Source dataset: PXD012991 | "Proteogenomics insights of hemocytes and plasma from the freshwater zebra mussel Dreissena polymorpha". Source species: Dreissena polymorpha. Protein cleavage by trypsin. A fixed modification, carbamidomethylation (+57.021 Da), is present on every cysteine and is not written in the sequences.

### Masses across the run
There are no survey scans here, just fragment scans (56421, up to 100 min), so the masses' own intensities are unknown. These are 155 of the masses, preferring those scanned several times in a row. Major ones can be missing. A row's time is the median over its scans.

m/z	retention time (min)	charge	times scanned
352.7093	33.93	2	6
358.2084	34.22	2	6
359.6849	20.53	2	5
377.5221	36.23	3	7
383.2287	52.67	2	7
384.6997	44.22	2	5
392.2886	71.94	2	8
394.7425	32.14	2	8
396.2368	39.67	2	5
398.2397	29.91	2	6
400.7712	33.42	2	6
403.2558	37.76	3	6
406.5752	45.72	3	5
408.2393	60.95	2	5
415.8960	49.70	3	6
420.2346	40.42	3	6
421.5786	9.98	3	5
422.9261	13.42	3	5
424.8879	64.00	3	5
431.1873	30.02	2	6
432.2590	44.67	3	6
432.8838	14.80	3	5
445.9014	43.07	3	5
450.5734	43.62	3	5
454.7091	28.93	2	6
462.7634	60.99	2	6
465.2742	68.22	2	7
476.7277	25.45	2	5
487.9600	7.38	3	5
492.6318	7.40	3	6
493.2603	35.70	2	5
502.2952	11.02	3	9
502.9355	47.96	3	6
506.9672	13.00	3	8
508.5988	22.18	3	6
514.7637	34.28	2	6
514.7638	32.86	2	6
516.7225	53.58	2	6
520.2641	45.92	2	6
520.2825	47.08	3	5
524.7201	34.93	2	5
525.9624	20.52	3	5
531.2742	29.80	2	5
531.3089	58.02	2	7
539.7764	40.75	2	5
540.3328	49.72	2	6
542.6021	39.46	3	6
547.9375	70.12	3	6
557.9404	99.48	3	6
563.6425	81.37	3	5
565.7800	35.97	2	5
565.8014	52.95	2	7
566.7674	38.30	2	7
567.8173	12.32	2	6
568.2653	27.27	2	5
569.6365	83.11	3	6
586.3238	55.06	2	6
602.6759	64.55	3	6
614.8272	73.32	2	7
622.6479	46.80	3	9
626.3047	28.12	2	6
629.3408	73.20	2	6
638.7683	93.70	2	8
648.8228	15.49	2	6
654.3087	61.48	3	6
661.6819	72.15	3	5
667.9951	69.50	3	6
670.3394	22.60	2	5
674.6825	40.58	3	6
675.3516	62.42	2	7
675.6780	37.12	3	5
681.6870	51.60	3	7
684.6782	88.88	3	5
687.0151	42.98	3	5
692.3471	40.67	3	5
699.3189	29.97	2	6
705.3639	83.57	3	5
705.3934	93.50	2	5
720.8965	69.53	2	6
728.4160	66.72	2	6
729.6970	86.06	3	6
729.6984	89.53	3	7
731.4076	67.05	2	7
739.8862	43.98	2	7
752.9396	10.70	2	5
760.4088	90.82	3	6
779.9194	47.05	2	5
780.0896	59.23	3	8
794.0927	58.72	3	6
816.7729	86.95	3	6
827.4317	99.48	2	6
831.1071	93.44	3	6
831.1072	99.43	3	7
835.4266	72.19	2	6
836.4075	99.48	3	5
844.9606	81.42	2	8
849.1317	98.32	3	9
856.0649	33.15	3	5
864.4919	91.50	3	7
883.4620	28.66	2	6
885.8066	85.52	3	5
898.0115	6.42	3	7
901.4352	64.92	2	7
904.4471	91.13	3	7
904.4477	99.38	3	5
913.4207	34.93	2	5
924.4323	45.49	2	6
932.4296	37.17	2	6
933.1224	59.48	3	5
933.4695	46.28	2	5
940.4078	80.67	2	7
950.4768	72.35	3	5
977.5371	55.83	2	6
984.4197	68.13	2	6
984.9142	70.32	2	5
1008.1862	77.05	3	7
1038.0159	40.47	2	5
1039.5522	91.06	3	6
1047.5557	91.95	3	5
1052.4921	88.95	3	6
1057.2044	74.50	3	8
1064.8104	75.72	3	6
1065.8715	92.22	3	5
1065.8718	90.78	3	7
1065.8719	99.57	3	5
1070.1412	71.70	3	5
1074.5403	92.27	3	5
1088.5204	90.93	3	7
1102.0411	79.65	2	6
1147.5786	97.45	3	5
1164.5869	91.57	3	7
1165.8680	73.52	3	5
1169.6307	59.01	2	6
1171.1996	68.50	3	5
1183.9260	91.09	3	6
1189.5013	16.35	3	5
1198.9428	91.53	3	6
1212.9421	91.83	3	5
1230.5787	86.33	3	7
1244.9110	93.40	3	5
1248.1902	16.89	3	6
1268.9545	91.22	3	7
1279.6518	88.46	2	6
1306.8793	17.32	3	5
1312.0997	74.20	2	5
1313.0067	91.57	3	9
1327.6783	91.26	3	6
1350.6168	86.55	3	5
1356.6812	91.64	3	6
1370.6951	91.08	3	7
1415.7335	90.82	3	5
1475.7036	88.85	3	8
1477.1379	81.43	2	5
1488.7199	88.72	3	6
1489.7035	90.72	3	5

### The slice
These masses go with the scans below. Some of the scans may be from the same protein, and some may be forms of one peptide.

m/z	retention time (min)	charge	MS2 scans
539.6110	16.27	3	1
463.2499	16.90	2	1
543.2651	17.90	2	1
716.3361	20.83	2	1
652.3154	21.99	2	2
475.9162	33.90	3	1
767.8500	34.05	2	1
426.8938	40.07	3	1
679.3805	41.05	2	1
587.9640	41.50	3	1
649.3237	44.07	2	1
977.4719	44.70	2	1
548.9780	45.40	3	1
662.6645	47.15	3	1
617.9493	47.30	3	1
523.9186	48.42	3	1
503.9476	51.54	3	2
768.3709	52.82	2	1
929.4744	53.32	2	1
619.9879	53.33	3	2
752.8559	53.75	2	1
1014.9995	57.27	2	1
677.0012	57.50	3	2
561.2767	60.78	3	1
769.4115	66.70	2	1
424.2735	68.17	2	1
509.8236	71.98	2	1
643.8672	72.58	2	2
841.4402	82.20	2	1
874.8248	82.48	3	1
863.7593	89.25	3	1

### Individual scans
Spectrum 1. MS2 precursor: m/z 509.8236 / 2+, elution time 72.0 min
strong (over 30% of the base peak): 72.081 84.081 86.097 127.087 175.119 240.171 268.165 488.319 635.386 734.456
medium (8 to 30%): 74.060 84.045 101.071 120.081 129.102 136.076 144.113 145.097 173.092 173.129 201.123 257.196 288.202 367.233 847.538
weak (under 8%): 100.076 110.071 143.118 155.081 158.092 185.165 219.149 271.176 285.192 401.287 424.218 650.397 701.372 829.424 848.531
Proposed sequence: [Carbamyl]-KLVFSIIR [low, 60%]; or K[Carbamyl]LVFSIIR [very low, 30%]
Protein: SGTA homodimerisation domain-containing protein (DPMN_081210, A0A9D3Y5L1)
Peak annotations (first sequence): [(72.08, "immonium V"), (84.08, "immonium K-NH3"), (86.10, "immonium L/I"), (120.08, "immonium F"), (144.11, "a1"), (158.09, "y1-NH3"), (173.13, "int SI-CO"), (175.12, "y1"), (201.12, "int SI"), (257.20, "a2"), (268.17, "b2-NH3"), (271.18, "y2-NH3"), (285.19, "b2"), (288.20, "y2"), (367.23, "b3-NH3"), (401.29, "y3"), (488.32, "y4"), (635.39, "y5"), (734.46, "y6"), (847.54, "y7")]

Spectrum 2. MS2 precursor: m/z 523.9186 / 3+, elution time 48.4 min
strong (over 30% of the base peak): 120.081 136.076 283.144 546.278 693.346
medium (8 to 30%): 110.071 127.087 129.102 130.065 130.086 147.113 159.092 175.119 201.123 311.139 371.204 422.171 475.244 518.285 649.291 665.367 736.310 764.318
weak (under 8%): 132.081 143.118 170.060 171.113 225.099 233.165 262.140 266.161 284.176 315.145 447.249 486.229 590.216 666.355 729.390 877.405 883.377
Proposed sequence: NRGFAFLDYDSHK [very high, 99%]
Protein: RRM domain-containing protein (DPMN_042834, A0A9D4HZ43)
Peak annotations: [(110.07, "immonium H"), (120.08, "immonium F"), (129.10, "y1-H2O"), (130.09, "y1-NH3"), (136.08, "immonium Y"), (147.11, "y1"), (225.10, "int SH"), (266.16, "y2-H2O"), (284.18, "y2"), (371.20, "y3"), (447.25, "a4"), (475.24, "b4"), (486.23, "y4"), (518.29, "a5"), (546.28, "b5"), (649.29, "y5"), (693.35, "b6"), (764.32, "y6"), (877.41, "y7")]

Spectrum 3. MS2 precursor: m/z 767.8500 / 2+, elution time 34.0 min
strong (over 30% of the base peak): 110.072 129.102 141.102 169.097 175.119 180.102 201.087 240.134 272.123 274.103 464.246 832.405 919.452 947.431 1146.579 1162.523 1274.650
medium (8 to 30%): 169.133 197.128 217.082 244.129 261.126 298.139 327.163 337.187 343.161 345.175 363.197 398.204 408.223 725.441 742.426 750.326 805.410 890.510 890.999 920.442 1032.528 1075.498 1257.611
Proposed sequence: TDGVSQDGNCNVLR [very high, 99%]
Protein: F5/8 type C domain-containing protein (DPMN_003957, A0A9D4MPW6)
Peak annotations: [(175.12, "y1"), (217.08, "b2"), (244.13, "int GVS"), (272.12, "int DGV"), (274.10, "b3"), (832.41, "y7"), (947.43, "y8"), (1075.50, "y9"), (1162.52, "y10")]

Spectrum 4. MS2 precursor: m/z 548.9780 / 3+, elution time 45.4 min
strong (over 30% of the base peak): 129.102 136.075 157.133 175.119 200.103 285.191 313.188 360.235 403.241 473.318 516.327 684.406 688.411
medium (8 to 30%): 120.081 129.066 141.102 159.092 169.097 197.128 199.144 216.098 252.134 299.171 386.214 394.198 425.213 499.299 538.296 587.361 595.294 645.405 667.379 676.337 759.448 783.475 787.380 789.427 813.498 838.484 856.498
Proposed sequence: AKFNTNLPATAIGK[Carbamyl]R [high, 90%]
Protein: Large ribosomal subunit protein eL33 (DPMN_140198, A0A9D4G7Q7)
Peak annotations: [(120.08, "immonium F"), (175.12, "y1"), (386.21, "y3-NH3"), (403.24, "y3"), (499.30, "y4-NH3"), (516.33, "y4"), (587.36, "y5"), (676.34, "b6"), (688.41, "y6"), (759.45, "y7"), (789.43, "b7"), (838.48, "y8-H2O"), (856.50, "y8")]

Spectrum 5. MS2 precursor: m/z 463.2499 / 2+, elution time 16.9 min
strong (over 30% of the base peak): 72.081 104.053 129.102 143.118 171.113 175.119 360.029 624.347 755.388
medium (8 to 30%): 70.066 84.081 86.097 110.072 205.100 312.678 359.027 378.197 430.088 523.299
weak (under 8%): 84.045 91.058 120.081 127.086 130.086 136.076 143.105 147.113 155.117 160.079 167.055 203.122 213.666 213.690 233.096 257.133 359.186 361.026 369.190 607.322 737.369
Proposed sequence: AVMTGYKR [very high, 99%]
Protein: Large ribosomal subunit protein eL33 (DPMN_140198, A0A9D4G7Q7)
Peak annotations: [(72.08, "immonium V"), (84.08, "immonium K-NH3"), (104.05, "immonium M"), (136.08, "immonium Y"), (143.12, "a2"), (171.11, "b2"), (175.12, "y1"), (205.10, "int MT-CO"), (233.10, "int MT"), (312.68, "y5(2+)"), (369.19, "y6-H2O(2+)"), (378.20, "y6(2+)"), (523.30, "y4"), (607.32, "y5-NH3"), (624.35, "y5"), (755.39, "y6")]

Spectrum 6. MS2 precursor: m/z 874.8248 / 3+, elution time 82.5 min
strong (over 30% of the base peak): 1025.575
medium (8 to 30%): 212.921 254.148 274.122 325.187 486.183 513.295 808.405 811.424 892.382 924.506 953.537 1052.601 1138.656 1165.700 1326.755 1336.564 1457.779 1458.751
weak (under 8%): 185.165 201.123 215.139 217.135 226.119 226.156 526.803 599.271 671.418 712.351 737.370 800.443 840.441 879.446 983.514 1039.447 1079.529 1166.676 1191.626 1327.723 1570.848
Proposed sequence: KIPSDADILVIMSTIPQELASKPR [high, 90%]
Protein: Peptidase C14 caspase domain-containing protein (DPMN_159007, A0A9D4EMG6)
Peak annotations: [(215.14, "int TI"), (226.12, "int PQ"), (226.16, "int KP"), (486.18, "int PSDAD"), (513.30, "y9(2+)"), (526.80, "b10(2+)"), (599.27, "int PSDADI"), (671.42, "y6"), (840.44, "b8"), (953.54, "b9"), (1025.58, "y9"), (1052.60, "b10"), (1138.66, "y10"), (1165.70, "b11"), (1326.76, "y12"), (1457.78, "y13"), (1570.85, "y14")]

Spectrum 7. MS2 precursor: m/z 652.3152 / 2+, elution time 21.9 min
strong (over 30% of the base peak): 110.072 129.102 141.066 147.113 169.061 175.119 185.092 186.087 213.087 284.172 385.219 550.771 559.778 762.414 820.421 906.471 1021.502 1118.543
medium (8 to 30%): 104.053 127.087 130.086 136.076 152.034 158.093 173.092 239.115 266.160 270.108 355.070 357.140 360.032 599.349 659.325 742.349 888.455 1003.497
Proposed sequence: ANPDGSYTITHK [very high, 99%]
Protein: C2 domain-containing protein (DPMN_004836, A0A9D4MSB7)
Peak annotations: [(110.07, "immonium H"), (129.10, "y1-H2O"), (130.09, "y1-NH3"), (136.08, "immonium Y"), (147.11, "y1"), (158.09, "a2"), (169.06, "b2-NH3"), (185.09, "int PD-CO"), (186.09, "b2"), (213.09, "int PD"), (239.12, "int TH"), (266.16, "y2-H2O"), (270.11, "int PDG"), (284.17, "y2"), (357.14, "int PDGS"), (385.22, "y3"), (550.77, "y10-H2O(2+)"), (559.78, "y10(2+)"), (599.35, "y5"), (762.41, "y6"), (888.46, "y8-H2O"), (906.47, "y8"), (1021.50, "y9"), (1118.54, "y10")]

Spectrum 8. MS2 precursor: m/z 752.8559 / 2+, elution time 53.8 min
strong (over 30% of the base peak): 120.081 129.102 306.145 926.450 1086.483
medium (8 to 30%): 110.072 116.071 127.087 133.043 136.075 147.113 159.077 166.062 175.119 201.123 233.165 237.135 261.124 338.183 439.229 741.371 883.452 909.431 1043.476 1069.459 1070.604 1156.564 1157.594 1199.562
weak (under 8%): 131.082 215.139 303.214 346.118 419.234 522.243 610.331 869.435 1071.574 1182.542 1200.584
Proposed sequence: SAFLCGQMK[Carbamyl]TYR [high, 90%]
Protein: RRM domain-containing protein (DPMN_042834, A0A9D4HZ43)
Peak annotations: [(120.08, "immonium F"), (131.08, "a2"), (133.04, "immonium C(cam)"), (136.08, "immonium Y"), (159.08, "b2"), (175.12, "y1"), (306.15, "b3"), (338.18, "y2"), (346.12, "int CGQ"), (419.23, "b4"), (439.23, "y3"), (610.33, "y4"), (741.37, "y5"), (869.44, "y6"), (909.43, "y7-NH3"), (926.45, "y7"), (1069.46, "y8-NH3"), (1086.48, "y8"), (1182.54, "y9-NH3"), (1199.56, "y9")]

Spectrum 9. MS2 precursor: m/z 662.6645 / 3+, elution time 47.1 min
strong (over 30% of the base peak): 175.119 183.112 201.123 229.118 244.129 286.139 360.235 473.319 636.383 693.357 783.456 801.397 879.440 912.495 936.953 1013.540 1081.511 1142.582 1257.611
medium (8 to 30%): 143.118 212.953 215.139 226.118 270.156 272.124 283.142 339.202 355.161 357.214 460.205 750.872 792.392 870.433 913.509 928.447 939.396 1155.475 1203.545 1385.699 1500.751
Proposed sequence: IDGVTDKDETEFYLGKR [very high, 99%]
Protein: Large ribosomal subunit protein eL33 (DPMN_140198, A0A9D4G7Q7)
Peak annotations: [(175.12, "y1"), (201.12, "a2"), (229.12, "b2"), (244.13, "int DK"), (272.12, "int DGV"), (286.14, "b3"), (360.24, "y3"), (460.21, "int TDKD"), (473.32, "y4"), (636.38, "y5"), (693.36, "y11(2+)"), (750.87, "y12(2+)"), (783.46, "y6"), (792.39, "y13-H2O(2+)"), (801.40, "y13(2+)"), (870.43, "y15-H2O(2+)"), (879.44, "y15(2+)"), (912.50, "y7"), (928.45, "y16-NH3(2+)"), (936.95, "y16(2+)"), (1013.54, "y8"), (1142.58, "y9"), (1203.55, "b11"), (1257.61, "y10"), (1385.70, "y11")]

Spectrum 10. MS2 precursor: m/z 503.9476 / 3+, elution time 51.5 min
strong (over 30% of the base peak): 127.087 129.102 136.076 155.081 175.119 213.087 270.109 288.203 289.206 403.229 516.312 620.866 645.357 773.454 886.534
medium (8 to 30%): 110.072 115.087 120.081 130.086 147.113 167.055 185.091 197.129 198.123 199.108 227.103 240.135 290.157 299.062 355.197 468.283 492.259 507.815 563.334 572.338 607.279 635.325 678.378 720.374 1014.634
Proposed sequence: GPDPEKIKEILDR [very high, 99%]
Protein: RRM domain-containing protein (DPMN_042834, A0A9D4HZ43)
Peak annotations: [(127.09, "a2"), (155.08, "b2"), (175.12, "y1"), (185.09, "int PD-CO"), (199.11, "int PE-CO"), (213.09, "int PD"), (227.10, "int PE"), (270.11, "b3"), (355.20, "int PEK"), (403.23, "y3"), (468.28, "int PEKI"), (507.82, "y8(2+)"), (516.31, "y4"), (563.33, "y9-H2O(2+)"), (572.34, "y9(2+)"), (607.28, "b6-NH3"), (620.87, "y10(2+)"), (645.36, "y5"), (678.38, "y11(2+)"), (773.45, "y6"), (886.53, "y7"), (1014.63, "y8")]

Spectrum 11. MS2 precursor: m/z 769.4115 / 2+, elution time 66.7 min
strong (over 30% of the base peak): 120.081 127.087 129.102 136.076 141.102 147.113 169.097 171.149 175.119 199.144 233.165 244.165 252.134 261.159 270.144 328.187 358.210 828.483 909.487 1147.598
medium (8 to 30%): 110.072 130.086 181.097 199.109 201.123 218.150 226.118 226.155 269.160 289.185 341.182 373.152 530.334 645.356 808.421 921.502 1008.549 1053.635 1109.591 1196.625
Proposed sequence: APTASTVYQFINPK at M+1 [very high, 99%]
Protein: C2 domain-containing protein (DPMN_004836, A0A9D4MSB7)
Peak annotations: [(120.08, "immonium F"), (129.10, "y1-H2O"), (130.09, "y1-NH3"), (136.08, "immonium Y"), (141.10, "a2"), (147.11, "y1"), (169.10, "b2"), (226.16, "y2-H2O"), (244.17, "y2"), (252.13, "b3-H2O"), (270.14, "b3"), (341.18, "b4"), (358.21, "y3"), (909.49, "y7"), (1008.55, "y8"), (1109.59, "y9"), (1196.63, "y10")]

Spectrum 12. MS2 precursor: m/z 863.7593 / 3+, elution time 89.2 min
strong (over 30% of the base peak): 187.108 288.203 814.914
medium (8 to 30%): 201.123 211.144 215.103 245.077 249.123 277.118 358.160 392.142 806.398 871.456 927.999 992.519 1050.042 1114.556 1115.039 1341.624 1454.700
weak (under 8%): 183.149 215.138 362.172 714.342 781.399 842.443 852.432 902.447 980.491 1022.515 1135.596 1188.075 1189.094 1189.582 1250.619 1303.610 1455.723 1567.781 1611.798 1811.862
Proposed sequence: DVFEDELIPLVEECGRVWDLR [high, 90%]
Protein: RRM domain-containing protein (DPMN_042834, A0A9D4HZ43)
Peak annotations: [(183.15, "int IP-CO"), (187.11, "a2"), (211.14, "int IP"), (215.10, "b2"), (245.08, "int ED"), (249.12, "int FE-CO"), (277.12, "int FE"), (288.20, "y2"), (358.16, "int DEL"), (362.17, "b3"), (392.14, "int FED"), (806.40, "y13-NH3(2+)"), (814.91, "y13(2+)"), (871.46, "y14(2+)"), (928.00, "y15(2+)"), (992.52, "y16(2+)"), (1050.04, "y17(2+)"), (1114.56, "y18(2+)"), (1611.80, "y13-NH3")]

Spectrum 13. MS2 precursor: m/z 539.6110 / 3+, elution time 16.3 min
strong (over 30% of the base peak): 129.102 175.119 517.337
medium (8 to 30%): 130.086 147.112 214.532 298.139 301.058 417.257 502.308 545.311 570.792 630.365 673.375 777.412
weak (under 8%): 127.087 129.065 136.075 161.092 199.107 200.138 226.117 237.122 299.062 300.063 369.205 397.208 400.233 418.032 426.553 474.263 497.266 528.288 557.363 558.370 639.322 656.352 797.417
Proposed sequence: KAPEAVSNM[Oxidation]GAQAK[Carbamyl]R [high, 90%]
Protein: RRM domain-containing protein (DPMN_042834, A0A9D4HZ43)
Peak annotations: [(175.12, "y1"), (200.14, "b2"), (298.14, "int APE"), (397.21, "int PEAV"), (400.23, "y3-NH3"), (417.26, "y3"), (497.27, "b5"), (528.29, "y4-NH3"), (545.31, "y4"), (656.35, "y6-NH3"), (673.38, "y6"), (797.42, "b8")]

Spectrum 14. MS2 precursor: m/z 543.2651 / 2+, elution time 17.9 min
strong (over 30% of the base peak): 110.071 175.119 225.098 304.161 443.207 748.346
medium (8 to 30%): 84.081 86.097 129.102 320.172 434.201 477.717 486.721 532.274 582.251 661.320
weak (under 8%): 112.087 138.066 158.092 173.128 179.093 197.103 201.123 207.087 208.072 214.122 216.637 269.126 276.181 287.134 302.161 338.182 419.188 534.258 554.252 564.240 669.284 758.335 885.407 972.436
Proposed sequence: LSHSELDER [very high, 99%]
Protein: RRM domain-containing protein (DPMN_042834, A0A9D4HZ43)
Peak annotations: [(86.10, "immonium L/I"), (110.07, "immonium H"), (112.09, "immonium R-NH3"), (158.09, "y1-NH3"), (173.13, "a2"), (175.12, "y1"), (197.10, "int SH-CO"), (201.12, "b2"), (207.09, "int SH-H2O"), (225.10, "int SH"), (287.13, "y2-NH3"), (304.16, "y2"), (320.17, "b3-H2O"), (338.18, "b3"), (419.19, "y3"), (434.20, "y7-H2O(2+)"), (443.21, "y7(2+)"), (477.72, "y8-H2O(2+)"), (486.72, "y8(2+)"), (532.27, "y4"), (534.26, "precursor-H2O(2+)"), (554.25, "b5"), (661.32, "y5"), (748.35, "y6"), (885.41, "y7"), (972.44, "y8")]

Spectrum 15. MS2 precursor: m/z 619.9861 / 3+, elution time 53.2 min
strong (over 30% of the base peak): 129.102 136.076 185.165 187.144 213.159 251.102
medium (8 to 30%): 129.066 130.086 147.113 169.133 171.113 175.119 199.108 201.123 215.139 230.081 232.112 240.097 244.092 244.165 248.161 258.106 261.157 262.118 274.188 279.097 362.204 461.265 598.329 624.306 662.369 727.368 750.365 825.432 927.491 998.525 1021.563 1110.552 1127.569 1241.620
Proposed sequence: VLEQFNEASLEHVTNK [very high, 99%]
Protein: RRM domain-containing protein (DPMN_042834, A0A9D4HZ43)
Peak annotations: [(129.10, "y1-H2O"), (130.09, "y1-NH3"), (147.11, "y1"), (185.17, "a2"), (201.12, "int SL"), (213.16, "b2"), (240.10, "int EQ-H2O"), (244.09, "int NE"), (258.11, "int EQ"), (261.16, "y2"), (262.12, "int FN"), (362.20, "y3"), (461.27, "y4"), (598.33, "y5"), (727.37, "y6"), (750.37, "y13-NH3(2+)"), (927.49, "y8"), (998.53, "y9"), (1110.55, "y10-NH3"), (1127.57, "y10"), (1241.62, "y11")]

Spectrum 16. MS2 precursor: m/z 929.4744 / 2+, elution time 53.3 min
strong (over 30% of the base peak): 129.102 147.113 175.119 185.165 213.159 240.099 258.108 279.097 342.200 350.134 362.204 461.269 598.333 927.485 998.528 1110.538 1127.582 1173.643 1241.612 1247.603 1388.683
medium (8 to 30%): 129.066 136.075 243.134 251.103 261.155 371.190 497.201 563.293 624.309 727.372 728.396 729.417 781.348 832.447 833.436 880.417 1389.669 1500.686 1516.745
The same neutral mass as scan 15, in a different charge state and at about the same time. Shared peaks include scan 15's y3, y4, y5, y6, y8, y9, y10 and y11.
Proposed sequence: VLEQFNEASLEHVTNK [very high, 99%]
Protein: RRM domain-containing protein (DPMN_042834, A0A9D4HZ43)
Peak annotations: [(129.10, "y1-H2O"), (147.11, "y1"), (185.17, "a2"), (213.16, "b2"), (240.10, "int EQ-H2O"), (243.13, "int LE"), (258.11, "int EQ"), (261.16, "y2"), (342.20, "b3"), (362.20, "y3"), (371.19, "int LEQ"), (461.27, "y4"), (598.33, "y5"), (727.37, "y6"), (927.49, "y8"), (998.53, "y9"), (1110.54, "y10-NH3"), (1127.58, "y10"), (1241.61, "y11"), (1388.68, "y12"), (1516.75, "y13")]

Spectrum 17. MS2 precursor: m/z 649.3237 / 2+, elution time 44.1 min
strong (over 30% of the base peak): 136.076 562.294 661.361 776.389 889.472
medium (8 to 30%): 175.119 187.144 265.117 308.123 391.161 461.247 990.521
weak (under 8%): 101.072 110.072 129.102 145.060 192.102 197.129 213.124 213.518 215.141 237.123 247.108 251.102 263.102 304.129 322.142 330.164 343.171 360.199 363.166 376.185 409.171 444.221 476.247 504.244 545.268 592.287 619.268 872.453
Proposed sequence: SGYTLDVTTGQR [very high, 99%]
Protein: RRM domain-containing protein (DPMN_042834, A0A9D4HZ43)
Peak annotations: [(101.07, "immonium Q"), (136.08, "immonium Y"), (145.06, "b2"), (175.12, "y1"), (187.14, "int TL-CO"), (197.13, "int TL-H2O"), (215.14, "int TL"), (237.12, "int YT-CO"), (247.11, "int YT-H2O"), (265.12, "int YT"), (304.13, "int GYT-H2O"), (308.12, "b3"), (322.14, "int GYT"), (330.16, "int TLD"), (343.17, "y3-NH3"), (360.20, "y3"), (391.16, "b4-H2O"), (409.17, "b4"), (444.22, "y4-NH3"), (461.25, "y4"), (504.24, "b5-H2O"), (545.27, "y5-NH3"), (562.29, "y5"), (619.27, "b6-H2O"), (661.36, "y6"), (776.39, "y7"), (872.45, "y8-NH3"), (889.47, "y8"), (990.52, "y9")]

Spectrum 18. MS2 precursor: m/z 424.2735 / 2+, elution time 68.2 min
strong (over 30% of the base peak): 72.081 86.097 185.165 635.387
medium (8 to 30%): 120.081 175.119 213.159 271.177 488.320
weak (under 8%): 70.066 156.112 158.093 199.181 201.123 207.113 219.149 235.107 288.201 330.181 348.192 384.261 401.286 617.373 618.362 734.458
Proposed sequence: LVFSIIR [very high, 98%]
Protein: SGTA homodimerisation domain-containing protein (DPMN_081210, A0A9D3Y5L1)
Peak annotations: [(72.08, "immonium V"), (86.10, "immonium L/I"), (120.08, "immonium F"), (158.09, "y1-NH3"), (175.12, "y1"), (185.17, "a2"), (201.12, "int SI"), (207.11, "int FS-CO"), (213.16, "b2"), (235.11, "int FS"), (271.18, "y2-NH3"), (288.20, "y2"), (330.18, "int FSI-H2O"), (348.19, "int FSI"), (384.26, "y3-NH3"), (401.29, "y3"), (488.32, "y4"), (617.37, "y5-H2O"), (618.36, "y5-NH3"), (635.39, "y5"), (734.46, "y6")]

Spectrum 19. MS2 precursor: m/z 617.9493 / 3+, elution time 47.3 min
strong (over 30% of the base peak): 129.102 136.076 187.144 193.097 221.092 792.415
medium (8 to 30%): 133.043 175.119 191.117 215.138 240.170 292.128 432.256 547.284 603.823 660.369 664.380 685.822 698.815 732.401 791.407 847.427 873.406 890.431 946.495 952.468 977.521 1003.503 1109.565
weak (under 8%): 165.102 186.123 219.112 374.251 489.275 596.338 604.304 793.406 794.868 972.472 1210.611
Proposed sequence: unknown

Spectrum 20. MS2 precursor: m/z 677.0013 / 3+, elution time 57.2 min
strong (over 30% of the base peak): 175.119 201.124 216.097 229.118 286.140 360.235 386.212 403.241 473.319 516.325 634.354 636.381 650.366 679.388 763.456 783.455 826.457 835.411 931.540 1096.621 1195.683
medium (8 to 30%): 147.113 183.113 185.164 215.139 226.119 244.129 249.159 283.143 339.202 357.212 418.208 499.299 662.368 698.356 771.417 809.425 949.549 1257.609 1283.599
Proposed sequence: IDGVTDKDETEFYLGK[Carbamyl]R [very low, 35%]
Protein: Large ribosomal subunit protein eL33 (DPMN_140198, A0A9D4G7Q7), if the peptide is right
Peak annotations: [(175.12, "y1"), (201.12, "a2"), (229.12, "b2"), (244.13, "int DK"), (286.14, "b3"), (386.21, "y3-NH3"), (403.24, "y3"), (499.30, "y4-NH3"), (516.33, "y4"), (662.37, "y5-NH3"), (679.39, "y5"), (809.43, "y6-NH3"), (826.46, "y6"), (1283.60, "y10-NH3")]

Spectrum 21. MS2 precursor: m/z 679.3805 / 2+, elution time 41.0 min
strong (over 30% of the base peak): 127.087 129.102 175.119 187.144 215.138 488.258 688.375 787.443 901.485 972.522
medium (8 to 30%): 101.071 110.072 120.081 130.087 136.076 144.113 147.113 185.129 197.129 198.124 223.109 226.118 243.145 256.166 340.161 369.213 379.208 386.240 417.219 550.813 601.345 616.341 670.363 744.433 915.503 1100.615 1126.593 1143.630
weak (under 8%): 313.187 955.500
Proposed sequence: TLK[Carbamyl]ANVSIANQR [high, 90%]
Protein: RRM domain-containing protein (DPMN_042834, A0A9D4HZ43)
Peak annotations: [(101.07, "immonium Q"), (175.12, "y1"), (185.13, "int IA"), (187.14, "a2"), (197.13, "b2-H2O"), (215.14, "b2"), (243.15, "int K[Carbamyl]A"), (369.21, "b3-NH3"), (386.24, "b3"), (417.22, "y3"), (488.26, "y4"), (601.35, "y5"), (688.38, "y6"), (787.44, "y7"), (901.49, "y8"), (955.50, "y9-NH3"), (972.52, "y9"), (1126.59, "y10-NH3"), (1143.63, "y10")]

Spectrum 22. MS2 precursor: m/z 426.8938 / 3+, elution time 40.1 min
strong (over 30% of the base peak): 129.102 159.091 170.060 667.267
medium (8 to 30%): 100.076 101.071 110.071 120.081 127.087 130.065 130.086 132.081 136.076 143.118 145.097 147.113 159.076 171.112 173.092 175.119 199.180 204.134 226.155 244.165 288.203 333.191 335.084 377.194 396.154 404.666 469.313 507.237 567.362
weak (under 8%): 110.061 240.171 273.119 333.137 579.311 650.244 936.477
Proposed sequence: ATGLDNKDFLGK [high, 90%]
Protein: C2 domain-containing protein (DPMN_004836, A0A9D4MSB7)
Peak annotations: [(120.08, "immonium F"), (129.10, "y1-H2O"), (130.09, "y1-NH3"), (145.10, "a2"), (147.11, "y1"), (173.09, "b2"), (204.13, "y2"), (579.31, "y5"), (936.48, "y8")]

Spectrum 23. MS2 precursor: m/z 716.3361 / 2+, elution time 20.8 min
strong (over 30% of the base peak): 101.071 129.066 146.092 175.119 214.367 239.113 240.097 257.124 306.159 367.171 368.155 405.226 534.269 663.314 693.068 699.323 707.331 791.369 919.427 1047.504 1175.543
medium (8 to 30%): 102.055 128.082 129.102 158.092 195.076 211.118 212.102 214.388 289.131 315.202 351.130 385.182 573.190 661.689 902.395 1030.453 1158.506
Proposed sequence: QQQQQQEEVMR [very high, 99%]
Protein: GYF domain-containing protein (DPMN_120162, A0A9D4GJW4)
Peak annotations: [(101.07, "a1"), (102.06, "immonium E"), (158.09, "y1-NH3"), (175.12, "y1"), (239.11, "b2-H2O"), (240.10, "b2-NH3"), (257.12, "b2"), (289.13, "y2-NH3"), (306.16, "y2"), (367.17, "b3-H2O"), (368.16, "b3-NH3"), (385.18, "b3"), (405.23, "y3"), (534.27, "y4"), (663.31, "y5"), (707.33, "precursor-H2O(2+)"), (791.37, "y6"), (902.40, "y7-NH3"), (919.43, "y7"), (1030.45, "y8-NH3"), (1175.54, "y9")]

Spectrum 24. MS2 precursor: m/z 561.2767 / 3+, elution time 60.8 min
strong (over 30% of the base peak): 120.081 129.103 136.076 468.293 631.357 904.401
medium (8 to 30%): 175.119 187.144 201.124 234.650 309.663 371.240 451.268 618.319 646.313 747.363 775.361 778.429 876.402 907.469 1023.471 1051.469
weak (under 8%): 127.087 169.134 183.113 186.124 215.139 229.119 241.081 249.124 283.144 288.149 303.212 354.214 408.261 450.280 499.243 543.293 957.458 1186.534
Proposed sequence: MRGPGFEEFYPPVR [very high, 99%]
Protein: RRM domain-containing protein (DPMN_042834, A0A9D4HZ43)
Peak annotations: [(120.08, "immonium F"), (136.08, "immonium Y"), (175.12, "y1"), (186.12, "y3(2+)"), (234.65, "y4(2+)"), (288.15, "b2"), (354.21, "y3-NH3"), (371.24, "y3"), (450.28, "y4-H2O"), (451.27, "y4-NH3"), (468.29, "y4"), (499.24, "b5"), (618.32, "a6"), (631.36, "y5"), (646.31, "b6"), (747.36, "a7"), (775.36, "b7"), (778.43, "y6"), (876.40, "a8"), (904.40, "b8"), (907.47, "y7"), (1023.47, "a9"), (1051.47, "b9")]

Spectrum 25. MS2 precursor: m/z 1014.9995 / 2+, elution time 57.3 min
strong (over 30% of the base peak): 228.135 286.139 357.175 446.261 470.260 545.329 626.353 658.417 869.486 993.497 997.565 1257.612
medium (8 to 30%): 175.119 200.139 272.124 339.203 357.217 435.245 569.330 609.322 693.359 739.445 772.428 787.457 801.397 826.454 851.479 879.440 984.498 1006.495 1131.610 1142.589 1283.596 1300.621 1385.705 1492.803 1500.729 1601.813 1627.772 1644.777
Proposed sequence: no confident match

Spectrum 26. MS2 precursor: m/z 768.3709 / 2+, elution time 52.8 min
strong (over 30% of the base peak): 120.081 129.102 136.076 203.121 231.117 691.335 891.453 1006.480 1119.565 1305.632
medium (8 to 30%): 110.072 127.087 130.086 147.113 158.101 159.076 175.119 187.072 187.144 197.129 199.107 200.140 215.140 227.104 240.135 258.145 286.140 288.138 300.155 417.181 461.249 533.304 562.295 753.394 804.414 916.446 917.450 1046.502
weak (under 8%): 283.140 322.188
Proposed sequence: MVGEIDSLETANTR [very high, 99%]
Protein: GYF domain-containing protein (DPMN_120162, A0A9D4GJW4)
Peak annotations: [(159.08, "int GE-CO"), (175.12, "y1"), (187.07, "int GE"), (203.12, "a2"), (231.12, "b2"), (286.14, "int VGE"), (288.14, "b3"), (300.16, "int GEI"), (417.18, "b4"), (461.25, "y4"), (562.30, "y5"), (691.34, "y6"), (804.41, "y7"), (891.45, "y8"), (1006.48, "y9"), (1119.57, "y10"), (1305.63, "y12")]

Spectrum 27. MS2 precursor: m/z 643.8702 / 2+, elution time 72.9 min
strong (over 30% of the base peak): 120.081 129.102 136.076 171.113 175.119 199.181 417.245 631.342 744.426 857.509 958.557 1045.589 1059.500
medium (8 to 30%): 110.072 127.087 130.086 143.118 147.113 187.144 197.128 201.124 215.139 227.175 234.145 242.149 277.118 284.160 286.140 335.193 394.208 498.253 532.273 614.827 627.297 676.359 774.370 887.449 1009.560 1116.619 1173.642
Proposed sequence: LGASTLLVDIER [very high, 99%]
Protein: Deoxyribose-phosphate aldolase (DPMN_040983, A0A9D4HVP5)
Peak annotations: [(143.12, "a2"), (171.11, "b2"), (175.12, "y1"), (187.14, "int TL-CO"), (197.13, "int TL-H2O"), (215.14, "int TL"), (242.15, "b3"), (417.25, "y3"), (532.27, "y4"), (631.34, "y5"), (744.43, "y6"), (857.51, "y7"), (958.56, "y8"), (1045.59, "y9"), (1116.62, "y10"), (1173.64, "y11")]
Further peaks fit a co-eluting peptide: IIGDIFEYTSK (2+), giving y1 147.11, b2 227.18, y2 234.15, y3 335.19, y4 498.25, y5 627.30, y6 774.37, y7 887.45, y9 1059.50

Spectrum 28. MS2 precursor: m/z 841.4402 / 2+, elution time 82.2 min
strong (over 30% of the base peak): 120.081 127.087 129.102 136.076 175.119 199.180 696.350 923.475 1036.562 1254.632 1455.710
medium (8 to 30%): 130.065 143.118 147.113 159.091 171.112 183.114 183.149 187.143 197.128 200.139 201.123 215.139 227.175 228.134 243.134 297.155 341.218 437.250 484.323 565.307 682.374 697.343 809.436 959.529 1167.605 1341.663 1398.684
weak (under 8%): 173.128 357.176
Proposed sequence: ILGGSSMLNLMQYVR [very high, 99%]
Protein: Glucose-methanol-choline oxidoreductase N-terminal domain-containing protein (DPMN_187058, A0A9D4I752)
Peak annotations: [(136.08, "immonium Y"), (143.12, "int LG-CO"), (171.11, "int LG"), (175.12, "y1"), (199.18, "a2"), (200.14, "int LN-CO"), (227.18, "b2"), (228.13, "int LN"), (341.22, "b4"), (437.25, "y3"), (565.31, "y4"), (696.35, "y5"), (809.44, "y6"), (923.48, "y7"), (1036.56, "y8"), (1167.61, "y9"), (1254.63, "y10"), (1341.66, "y11"), (1398.68, "y12"), (1455.71, "y13")]

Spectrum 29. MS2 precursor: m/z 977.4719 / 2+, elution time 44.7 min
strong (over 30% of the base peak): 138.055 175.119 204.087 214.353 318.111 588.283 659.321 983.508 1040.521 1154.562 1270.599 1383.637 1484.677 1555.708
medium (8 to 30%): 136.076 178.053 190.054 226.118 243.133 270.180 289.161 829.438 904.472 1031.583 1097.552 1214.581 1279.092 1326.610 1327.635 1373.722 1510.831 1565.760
Proposed sequence: GVIEATGGDGGGPGGLAGGGGAGGR [very high, 99%]
Protein: F5/8 type C domain-containing protein (DPMN_003957, A0A9D4MPW6)
Peak annotations: [(175.12, "y1"), (243.13, "int IE"), (270.18, "b3"), (289.16, "y3"), (588.28, "y8"), (659.32, "y9"), (983.51, "y13"), (1040.52, "y14"), (1097.55, "y15"), (1154.56, "y16"), (1326.61, "y18"), (1383.64, "y19"), (1484.68, "y20"), (1555.71, "y21")]

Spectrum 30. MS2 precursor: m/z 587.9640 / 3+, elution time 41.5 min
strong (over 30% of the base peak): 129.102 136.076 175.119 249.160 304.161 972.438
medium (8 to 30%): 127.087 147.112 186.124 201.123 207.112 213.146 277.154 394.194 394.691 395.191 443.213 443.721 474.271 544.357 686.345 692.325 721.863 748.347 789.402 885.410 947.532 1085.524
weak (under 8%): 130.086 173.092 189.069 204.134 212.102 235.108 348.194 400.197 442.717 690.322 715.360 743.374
Against scan 14, the neutral mass is about 676.35 Da heavier. The peaks in common include scan 14's y1, y2, y6, y7, y7(2+) and y8.
Proposed sequence: IYATGK[Carbamyl]LSHSELDER [moderate, 75%]
Protein: RRM domain-containing protein (DPMN_042834, A0A9D4HZ43), if the peptide is right
Peak annotations: [(136.08, "immonium Y"), (173.09, "int AT"), (175.12, "y1"), (201.12, "int LS"), (207.11, "int YA-CO"), (235.11, "int YA"), (249.16, "a2"), (277.15, "b2"), (304.16, "y2"), (348.19, "b3"), (443.21, "y7(2+)"), (743.37, "y13(2+)"), (748.35, "y6"), (885.41, "y7"), (972.44, "y8"), (1085.52, "y9")]

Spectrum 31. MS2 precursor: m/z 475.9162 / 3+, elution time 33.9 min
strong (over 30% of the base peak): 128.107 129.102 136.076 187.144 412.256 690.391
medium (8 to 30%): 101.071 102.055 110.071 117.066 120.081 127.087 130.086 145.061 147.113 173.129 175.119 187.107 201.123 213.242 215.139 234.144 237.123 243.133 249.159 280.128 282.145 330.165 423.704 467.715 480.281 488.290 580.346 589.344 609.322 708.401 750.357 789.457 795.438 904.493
Relative to scan 17, this peptide measures about 128.09 Da heavier. Recurring here: that scan's b2. Moved by the same mass: scan 17's y3 to 488.29 (y4 here), y4 to 589.34 (y5 here), y5 to 690.39 (y6 here), y6 to 789.46 (y7 here), y7 to 904.49 (y8 here).
Proposed sequence: SGYTLDVTTGQRK [very high, 99%]
Protein: RRM domain-containing protein (DPMN_042834, A0A9D4HZ43)
Peak annotations: [(101.07, "immonium Q"), (117.07, "a2"), (129.10, "y1-H2O"), (130.09, "y1-NH3"), (136.08, "immonium Y"), (145.06, "b2"), (147.11, "y1"), (280.13, "a3"), (330.17, "int TLD"), (488.29, "y4"), (589.34, "y5"), (690.39, "y6"), (789.46, "y7"), (904.49, "y8")]

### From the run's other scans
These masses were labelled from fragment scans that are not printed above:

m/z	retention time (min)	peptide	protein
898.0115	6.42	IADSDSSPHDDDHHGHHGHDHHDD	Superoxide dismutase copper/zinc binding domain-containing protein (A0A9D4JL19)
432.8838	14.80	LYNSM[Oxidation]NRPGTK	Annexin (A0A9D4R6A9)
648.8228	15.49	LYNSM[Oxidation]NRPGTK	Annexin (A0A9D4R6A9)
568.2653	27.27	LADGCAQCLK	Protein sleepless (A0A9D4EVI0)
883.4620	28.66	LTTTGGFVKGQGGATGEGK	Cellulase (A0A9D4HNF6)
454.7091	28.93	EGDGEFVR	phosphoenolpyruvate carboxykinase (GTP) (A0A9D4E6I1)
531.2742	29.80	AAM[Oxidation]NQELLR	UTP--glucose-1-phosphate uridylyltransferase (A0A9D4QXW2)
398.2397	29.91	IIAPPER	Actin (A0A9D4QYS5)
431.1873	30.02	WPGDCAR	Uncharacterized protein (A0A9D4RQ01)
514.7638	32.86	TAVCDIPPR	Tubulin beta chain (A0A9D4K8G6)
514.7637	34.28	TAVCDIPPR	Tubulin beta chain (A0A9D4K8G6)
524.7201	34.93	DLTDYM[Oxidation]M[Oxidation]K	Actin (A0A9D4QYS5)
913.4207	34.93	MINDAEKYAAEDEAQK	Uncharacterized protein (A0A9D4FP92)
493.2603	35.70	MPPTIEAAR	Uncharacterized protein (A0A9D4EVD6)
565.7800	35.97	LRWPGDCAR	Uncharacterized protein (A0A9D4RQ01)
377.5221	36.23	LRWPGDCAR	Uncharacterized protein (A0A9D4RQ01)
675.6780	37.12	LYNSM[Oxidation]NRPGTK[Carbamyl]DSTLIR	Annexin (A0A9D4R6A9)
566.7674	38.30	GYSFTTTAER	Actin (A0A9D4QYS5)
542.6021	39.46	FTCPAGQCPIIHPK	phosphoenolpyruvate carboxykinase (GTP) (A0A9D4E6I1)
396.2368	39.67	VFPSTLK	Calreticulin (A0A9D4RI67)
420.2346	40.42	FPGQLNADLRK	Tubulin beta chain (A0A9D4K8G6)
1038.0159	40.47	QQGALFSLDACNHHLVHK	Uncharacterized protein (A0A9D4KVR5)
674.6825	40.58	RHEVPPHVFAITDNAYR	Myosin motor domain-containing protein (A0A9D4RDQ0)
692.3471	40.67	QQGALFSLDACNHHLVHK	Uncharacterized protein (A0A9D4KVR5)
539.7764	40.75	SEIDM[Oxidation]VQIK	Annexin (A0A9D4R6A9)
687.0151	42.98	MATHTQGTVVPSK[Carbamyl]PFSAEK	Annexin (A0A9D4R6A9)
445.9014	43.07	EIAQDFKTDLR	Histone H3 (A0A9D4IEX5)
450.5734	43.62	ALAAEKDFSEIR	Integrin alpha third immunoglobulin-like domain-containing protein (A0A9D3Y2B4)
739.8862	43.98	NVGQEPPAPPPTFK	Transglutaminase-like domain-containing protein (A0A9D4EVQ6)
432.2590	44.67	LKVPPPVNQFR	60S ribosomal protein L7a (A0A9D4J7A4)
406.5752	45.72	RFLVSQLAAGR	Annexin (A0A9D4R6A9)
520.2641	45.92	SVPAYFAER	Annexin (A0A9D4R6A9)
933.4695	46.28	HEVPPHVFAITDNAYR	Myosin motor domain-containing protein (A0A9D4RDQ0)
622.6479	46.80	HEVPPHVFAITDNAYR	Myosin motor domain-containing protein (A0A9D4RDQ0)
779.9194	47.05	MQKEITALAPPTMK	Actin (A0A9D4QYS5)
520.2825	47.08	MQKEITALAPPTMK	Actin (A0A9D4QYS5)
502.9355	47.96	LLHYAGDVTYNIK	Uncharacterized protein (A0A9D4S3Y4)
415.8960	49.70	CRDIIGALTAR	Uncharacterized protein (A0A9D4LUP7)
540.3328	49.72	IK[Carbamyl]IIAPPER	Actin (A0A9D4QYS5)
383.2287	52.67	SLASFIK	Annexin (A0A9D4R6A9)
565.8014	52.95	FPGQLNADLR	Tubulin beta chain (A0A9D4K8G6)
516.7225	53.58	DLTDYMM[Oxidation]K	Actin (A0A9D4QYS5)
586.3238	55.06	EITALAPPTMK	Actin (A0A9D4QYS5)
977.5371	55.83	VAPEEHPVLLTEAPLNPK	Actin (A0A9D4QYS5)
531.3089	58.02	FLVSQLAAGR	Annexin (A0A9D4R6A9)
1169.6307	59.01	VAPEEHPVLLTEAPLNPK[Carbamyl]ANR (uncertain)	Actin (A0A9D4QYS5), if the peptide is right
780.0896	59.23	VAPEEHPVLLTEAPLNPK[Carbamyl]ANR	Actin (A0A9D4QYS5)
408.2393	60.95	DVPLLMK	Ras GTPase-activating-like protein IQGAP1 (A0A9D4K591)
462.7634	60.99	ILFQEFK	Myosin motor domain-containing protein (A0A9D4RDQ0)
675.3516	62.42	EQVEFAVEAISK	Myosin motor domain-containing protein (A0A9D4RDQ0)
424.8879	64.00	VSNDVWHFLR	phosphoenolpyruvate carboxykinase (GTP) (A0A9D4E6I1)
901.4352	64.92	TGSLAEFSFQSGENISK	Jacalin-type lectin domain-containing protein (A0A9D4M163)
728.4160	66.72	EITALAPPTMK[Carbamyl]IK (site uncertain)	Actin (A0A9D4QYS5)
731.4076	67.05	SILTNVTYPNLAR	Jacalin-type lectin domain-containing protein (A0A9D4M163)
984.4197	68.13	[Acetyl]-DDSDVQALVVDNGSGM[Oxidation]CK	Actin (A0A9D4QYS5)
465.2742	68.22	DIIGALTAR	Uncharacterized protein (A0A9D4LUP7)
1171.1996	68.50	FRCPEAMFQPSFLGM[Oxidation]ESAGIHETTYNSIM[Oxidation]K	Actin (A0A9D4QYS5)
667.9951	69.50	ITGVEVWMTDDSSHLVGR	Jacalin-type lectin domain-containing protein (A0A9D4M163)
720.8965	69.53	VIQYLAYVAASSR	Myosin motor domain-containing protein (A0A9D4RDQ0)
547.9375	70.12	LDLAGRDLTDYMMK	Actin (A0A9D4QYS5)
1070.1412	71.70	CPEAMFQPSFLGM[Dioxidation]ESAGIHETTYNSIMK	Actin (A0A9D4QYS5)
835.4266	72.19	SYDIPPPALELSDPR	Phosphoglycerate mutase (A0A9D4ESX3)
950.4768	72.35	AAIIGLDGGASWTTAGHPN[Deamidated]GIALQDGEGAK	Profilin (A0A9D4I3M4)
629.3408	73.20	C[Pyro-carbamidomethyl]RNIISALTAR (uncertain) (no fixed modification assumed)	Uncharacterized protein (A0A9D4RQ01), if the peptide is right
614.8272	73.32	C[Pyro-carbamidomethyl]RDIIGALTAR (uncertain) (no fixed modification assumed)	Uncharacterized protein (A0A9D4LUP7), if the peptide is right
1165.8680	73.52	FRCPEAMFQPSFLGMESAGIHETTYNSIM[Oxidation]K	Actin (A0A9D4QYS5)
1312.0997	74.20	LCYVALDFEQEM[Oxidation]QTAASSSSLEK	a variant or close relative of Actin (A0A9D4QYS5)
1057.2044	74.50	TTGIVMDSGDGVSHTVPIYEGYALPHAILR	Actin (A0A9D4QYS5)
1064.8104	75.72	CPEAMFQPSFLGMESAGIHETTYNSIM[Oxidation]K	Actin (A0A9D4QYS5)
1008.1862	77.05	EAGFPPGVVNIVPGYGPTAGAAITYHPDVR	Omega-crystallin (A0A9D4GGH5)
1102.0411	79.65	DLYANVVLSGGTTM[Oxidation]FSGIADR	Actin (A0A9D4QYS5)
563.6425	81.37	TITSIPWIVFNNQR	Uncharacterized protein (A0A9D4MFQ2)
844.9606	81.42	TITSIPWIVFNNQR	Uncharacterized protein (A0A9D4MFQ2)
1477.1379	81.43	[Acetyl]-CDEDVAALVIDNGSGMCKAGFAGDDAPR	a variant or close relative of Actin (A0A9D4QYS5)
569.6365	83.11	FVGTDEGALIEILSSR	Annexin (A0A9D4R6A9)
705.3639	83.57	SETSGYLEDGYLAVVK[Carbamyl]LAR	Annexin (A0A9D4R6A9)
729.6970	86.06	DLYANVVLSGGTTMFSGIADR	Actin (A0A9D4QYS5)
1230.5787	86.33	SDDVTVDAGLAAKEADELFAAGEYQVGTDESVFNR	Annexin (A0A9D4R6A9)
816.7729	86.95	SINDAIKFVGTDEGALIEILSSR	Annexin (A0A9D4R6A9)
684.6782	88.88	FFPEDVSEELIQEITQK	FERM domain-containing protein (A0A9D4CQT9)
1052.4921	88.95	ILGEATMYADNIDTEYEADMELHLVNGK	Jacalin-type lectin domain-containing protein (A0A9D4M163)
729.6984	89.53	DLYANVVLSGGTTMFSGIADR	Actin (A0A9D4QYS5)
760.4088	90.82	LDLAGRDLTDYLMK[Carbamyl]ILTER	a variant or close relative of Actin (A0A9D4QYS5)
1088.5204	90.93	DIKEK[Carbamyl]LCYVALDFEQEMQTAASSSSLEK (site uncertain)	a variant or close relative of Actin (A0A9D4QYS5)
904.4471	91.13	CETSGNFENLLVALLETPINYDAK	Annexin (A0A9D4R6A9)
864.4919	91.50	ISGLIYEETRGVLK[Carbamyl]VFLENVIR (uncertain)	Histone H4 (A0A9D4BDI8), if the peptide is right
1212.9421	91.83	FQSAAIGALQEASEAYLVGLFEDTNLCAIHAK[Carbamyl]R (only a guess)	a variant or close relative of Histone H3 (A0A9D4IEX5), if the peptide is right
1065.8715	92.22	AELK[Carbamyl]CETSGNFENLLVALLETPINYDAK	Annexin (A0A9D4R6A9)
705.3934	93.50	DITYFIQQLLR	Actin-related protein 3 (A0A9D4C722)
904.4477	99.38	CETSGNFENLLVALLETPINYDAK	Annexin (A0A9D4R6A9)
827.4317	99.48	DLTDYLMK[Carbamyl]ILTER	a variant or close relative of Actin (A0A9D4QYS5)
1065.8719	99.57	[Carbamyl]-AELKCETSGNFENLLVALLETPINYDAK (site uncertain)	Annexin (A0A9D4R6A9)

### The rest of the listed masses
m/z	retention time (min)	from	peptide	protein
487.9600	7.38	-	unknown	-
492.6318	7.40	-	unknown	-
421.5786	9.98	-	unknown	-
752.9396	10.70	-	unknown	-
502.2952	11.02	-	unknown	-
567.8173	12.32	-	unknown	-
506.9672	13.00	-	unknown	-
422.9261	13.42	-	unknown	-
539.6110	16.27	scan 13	KAPEAVSNM[Oxidation]GAQAK[Carbamyl]R	RRM domain-containing protein (A0A9D4HZ43)
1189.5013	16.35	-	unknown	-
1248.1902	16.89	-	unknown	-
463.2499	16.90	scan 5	AVMTGYKR	Large ribosomal subunit protein eL33 (A0A9D4G7Q7)
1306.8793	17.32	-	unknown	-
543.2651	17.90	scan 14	LSHSELDER	RRM domain-containing protein (A0A9D4HZ43)
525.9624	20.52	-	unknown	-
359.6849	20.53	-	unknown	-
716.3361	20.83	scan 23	QQQQQQEEVMR	GYF domain-containing protein (A0A9D4GJW4)
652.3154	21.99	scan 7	ANPDGSYTITHK	C2 domain-containing protein (A0A9D4MSB7)
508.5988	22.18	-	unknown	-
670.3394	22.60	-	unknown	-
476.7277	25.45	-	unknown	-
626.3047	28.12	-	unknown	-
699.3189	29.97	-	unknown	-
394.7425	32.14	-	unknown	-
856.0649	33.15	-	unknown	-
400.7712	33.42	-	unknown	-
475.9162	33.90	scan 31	SGYTLDVTTGQRK	RRM domain-containing protein (A0A9D4HZ43)
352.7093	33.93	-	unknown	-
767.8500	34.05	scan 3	TDGVSQDGNCNVLR	F5/8 type C domain-containing protein (A0A9D4MPW6)
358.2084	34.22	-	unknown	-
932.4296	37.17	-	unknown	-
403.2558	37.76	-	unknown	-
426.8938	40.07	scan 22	ATGLDNKDFLGK	C2 domain-containing protein (A0A9D4MSB7)
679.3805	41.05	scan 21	TLK[Carbamyl]ANVSIANQR	RRM domain-containing protein (A0A9D4HZ43)
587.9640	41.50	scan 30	IYATGK[Carbamyl]LSHSELDER (uncertain)	RRM domain-containing protein (A0A9D4HZ43), if the peptide is right
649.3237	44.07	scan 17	SGYTLDVTTGQR	RRM domain-containing protein (A0A9D4HZ43)
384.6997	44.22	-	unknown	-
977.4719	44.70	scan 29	GVIEATGGDGGGPGGLAGGGGAGGR	F5/8 type C domain-containing protein (A0A9D4MPW6)
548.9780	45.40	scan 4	AKFNTNLPATAIGK[Carbamyl]R	Large ribosomal subunit protein eL33 (A0A9D4G7Q7)
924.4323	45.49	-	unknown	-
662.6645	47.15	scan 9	IDGVTDKDETEFYLGKR	Large ribosomal subunit protein eL33 (A0A9D4G7Q7)
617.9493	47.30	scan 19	unknown	-
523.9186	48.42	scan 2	NRGFAFLDYDSHK	RRM domain-containing protein (A0A9D4HZ43)
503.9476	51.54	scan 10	GPDPEKIKEILDR	RRM domain-containing protein (A0A9D4HZ43)
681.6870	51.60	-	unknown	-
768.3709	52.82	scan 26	MVGEIDSLETANTR	GYF domain-containing protein (A0A9D4GJW4)
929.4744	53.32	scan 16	VLEQFNEASLEHVTNK	RRM domain-containing protein (A0A9D4HZ43)
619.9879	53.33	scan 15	VLEQFNEASLEHVTNK	RRM domain-containing protein (A0A9D4HZ43)
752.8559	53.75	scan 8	SAFLCGQMK[Carbamyl]TYR	RRM domain-containing protein (A0A9D4HZ43)
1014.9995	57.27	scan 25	unknown	-
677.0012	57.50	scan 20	IDGVTDKDETEFYLGK[Carbamyl]R (only a guess)	Large ribosomal subunit protein eL33 (A0A9D4G7Q7), if the peptide is right
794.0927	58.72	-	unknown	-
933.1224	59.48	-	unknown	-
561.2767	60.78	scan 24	MRGPGFEEFYPPVR	RRM domain-containing protein (A0A9D4HZ43)
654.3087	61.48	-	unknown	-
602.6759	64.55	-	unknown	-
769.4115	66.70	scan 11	APTASTVYQFINPK at M+1	C2 domain-containing protein (A0A9D4MSB7)
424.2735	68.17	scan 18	LVFSIIR	SGTA homodimerisation domain-containing protein (A0A9D3Y5L1)
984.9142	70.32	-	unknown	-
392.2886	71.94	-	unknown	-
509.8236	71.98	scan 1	[Carbamyl]-KLVFSIIR (site uncertain)	SGTA homodimerisation domain-containing protein (A0A9D3Y5L1)
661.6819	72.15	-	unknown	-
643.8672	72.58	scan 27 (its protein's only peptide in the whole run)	LGASTLLVDIER	Deoxyribose-phosphate aldolase (A0A9D4HVP5) (rests on one peptide)
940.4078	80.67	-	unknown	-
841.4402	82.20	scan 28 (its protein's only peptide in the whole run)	ILGGSSMLNLMQYVR	Glucose-methanol-choline oxidoreductase N-terminal domain-containing protein (A0A9D4I752) (rests on one peptide)
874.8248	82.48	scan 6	KIPSDADILVIMSTIPQELASKPR	Peptidase C14 caspase domain-containing protein (A0A9D4EMG6)
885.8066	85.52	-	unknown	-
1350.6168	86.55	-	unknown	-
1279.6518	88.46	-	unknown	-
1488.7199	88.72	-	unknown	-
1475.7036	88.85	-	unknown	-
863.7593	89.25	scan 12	DVFEDELIPLVEECGRVWDLR	RRM domain-containing protein (A0A9D4HZ43)
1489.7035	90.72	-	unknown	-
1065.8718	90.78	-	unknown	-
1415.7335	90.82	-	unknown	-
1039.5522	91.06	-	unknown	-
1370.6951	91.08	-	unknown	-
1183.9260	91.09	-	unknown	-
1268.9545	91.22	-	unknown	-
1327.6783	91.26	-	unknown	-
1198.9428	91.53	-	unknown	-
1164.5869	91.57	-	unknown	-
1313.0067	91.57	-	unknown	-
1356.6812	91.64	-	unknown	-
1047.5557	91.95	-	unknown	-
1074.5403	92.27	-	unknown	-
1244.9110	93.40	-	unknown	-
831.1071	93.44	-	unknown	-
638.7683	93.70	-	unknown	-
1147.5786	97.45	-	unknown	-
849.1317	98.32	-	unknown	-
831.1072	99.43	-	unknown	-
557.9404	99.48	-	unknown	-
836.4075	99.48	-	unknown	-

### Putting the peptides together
- Scans 1 and 18: 2 peptides of SGTA homodimerisation domain-containing protein (DPMN_081210, A0A9D3Y5L1). These scans cover residues 6-13 of its 323 residues.
- Scans 2, 8, 10, 12, 13, 14, 15, 16, 17, 21, 24 and 31: 11 peptides of RRM domain-containing protein (DPMN_042834, A0A9D4HZ43). These scans cover residues 51-59, 75-102, 116-141, 169-189, 230-241, 283-295, 422-435 and 555-569 of its 636 residues. Scan 30 may belong here too.
- Scans 3 and 29: 2 peptides of F5/8 type C domain-containing protein (DPMN_003957, A0A9D4MPW6). These scans cover residues 667-680 and 4277-4301 of its 4935 residues.
- Scans 4, 5 and 9: 3 peptides of Large ribosomal subunit protein eL33 (DPMN_140198, A0A9D4G7Q7). These scans cover residues 22-29, 43-59 and 100-114 of its 124 residues. Scan 20 may belong here too.
- Scans 7, 11 and 22: 3 peptides of C2 domain-containing protein (DPMN_004836, A0A9D4MSB7). These scans cover residues 131-142, 152-163 and 223-236 of its 492 residues.
- Scans 23 and 26: 2 peptides of GYF domain-containing protein (DPMN_120162, A0A9D4GJW4). These scans cover residues 887-897 and 1270-1283 of its 1283 residues.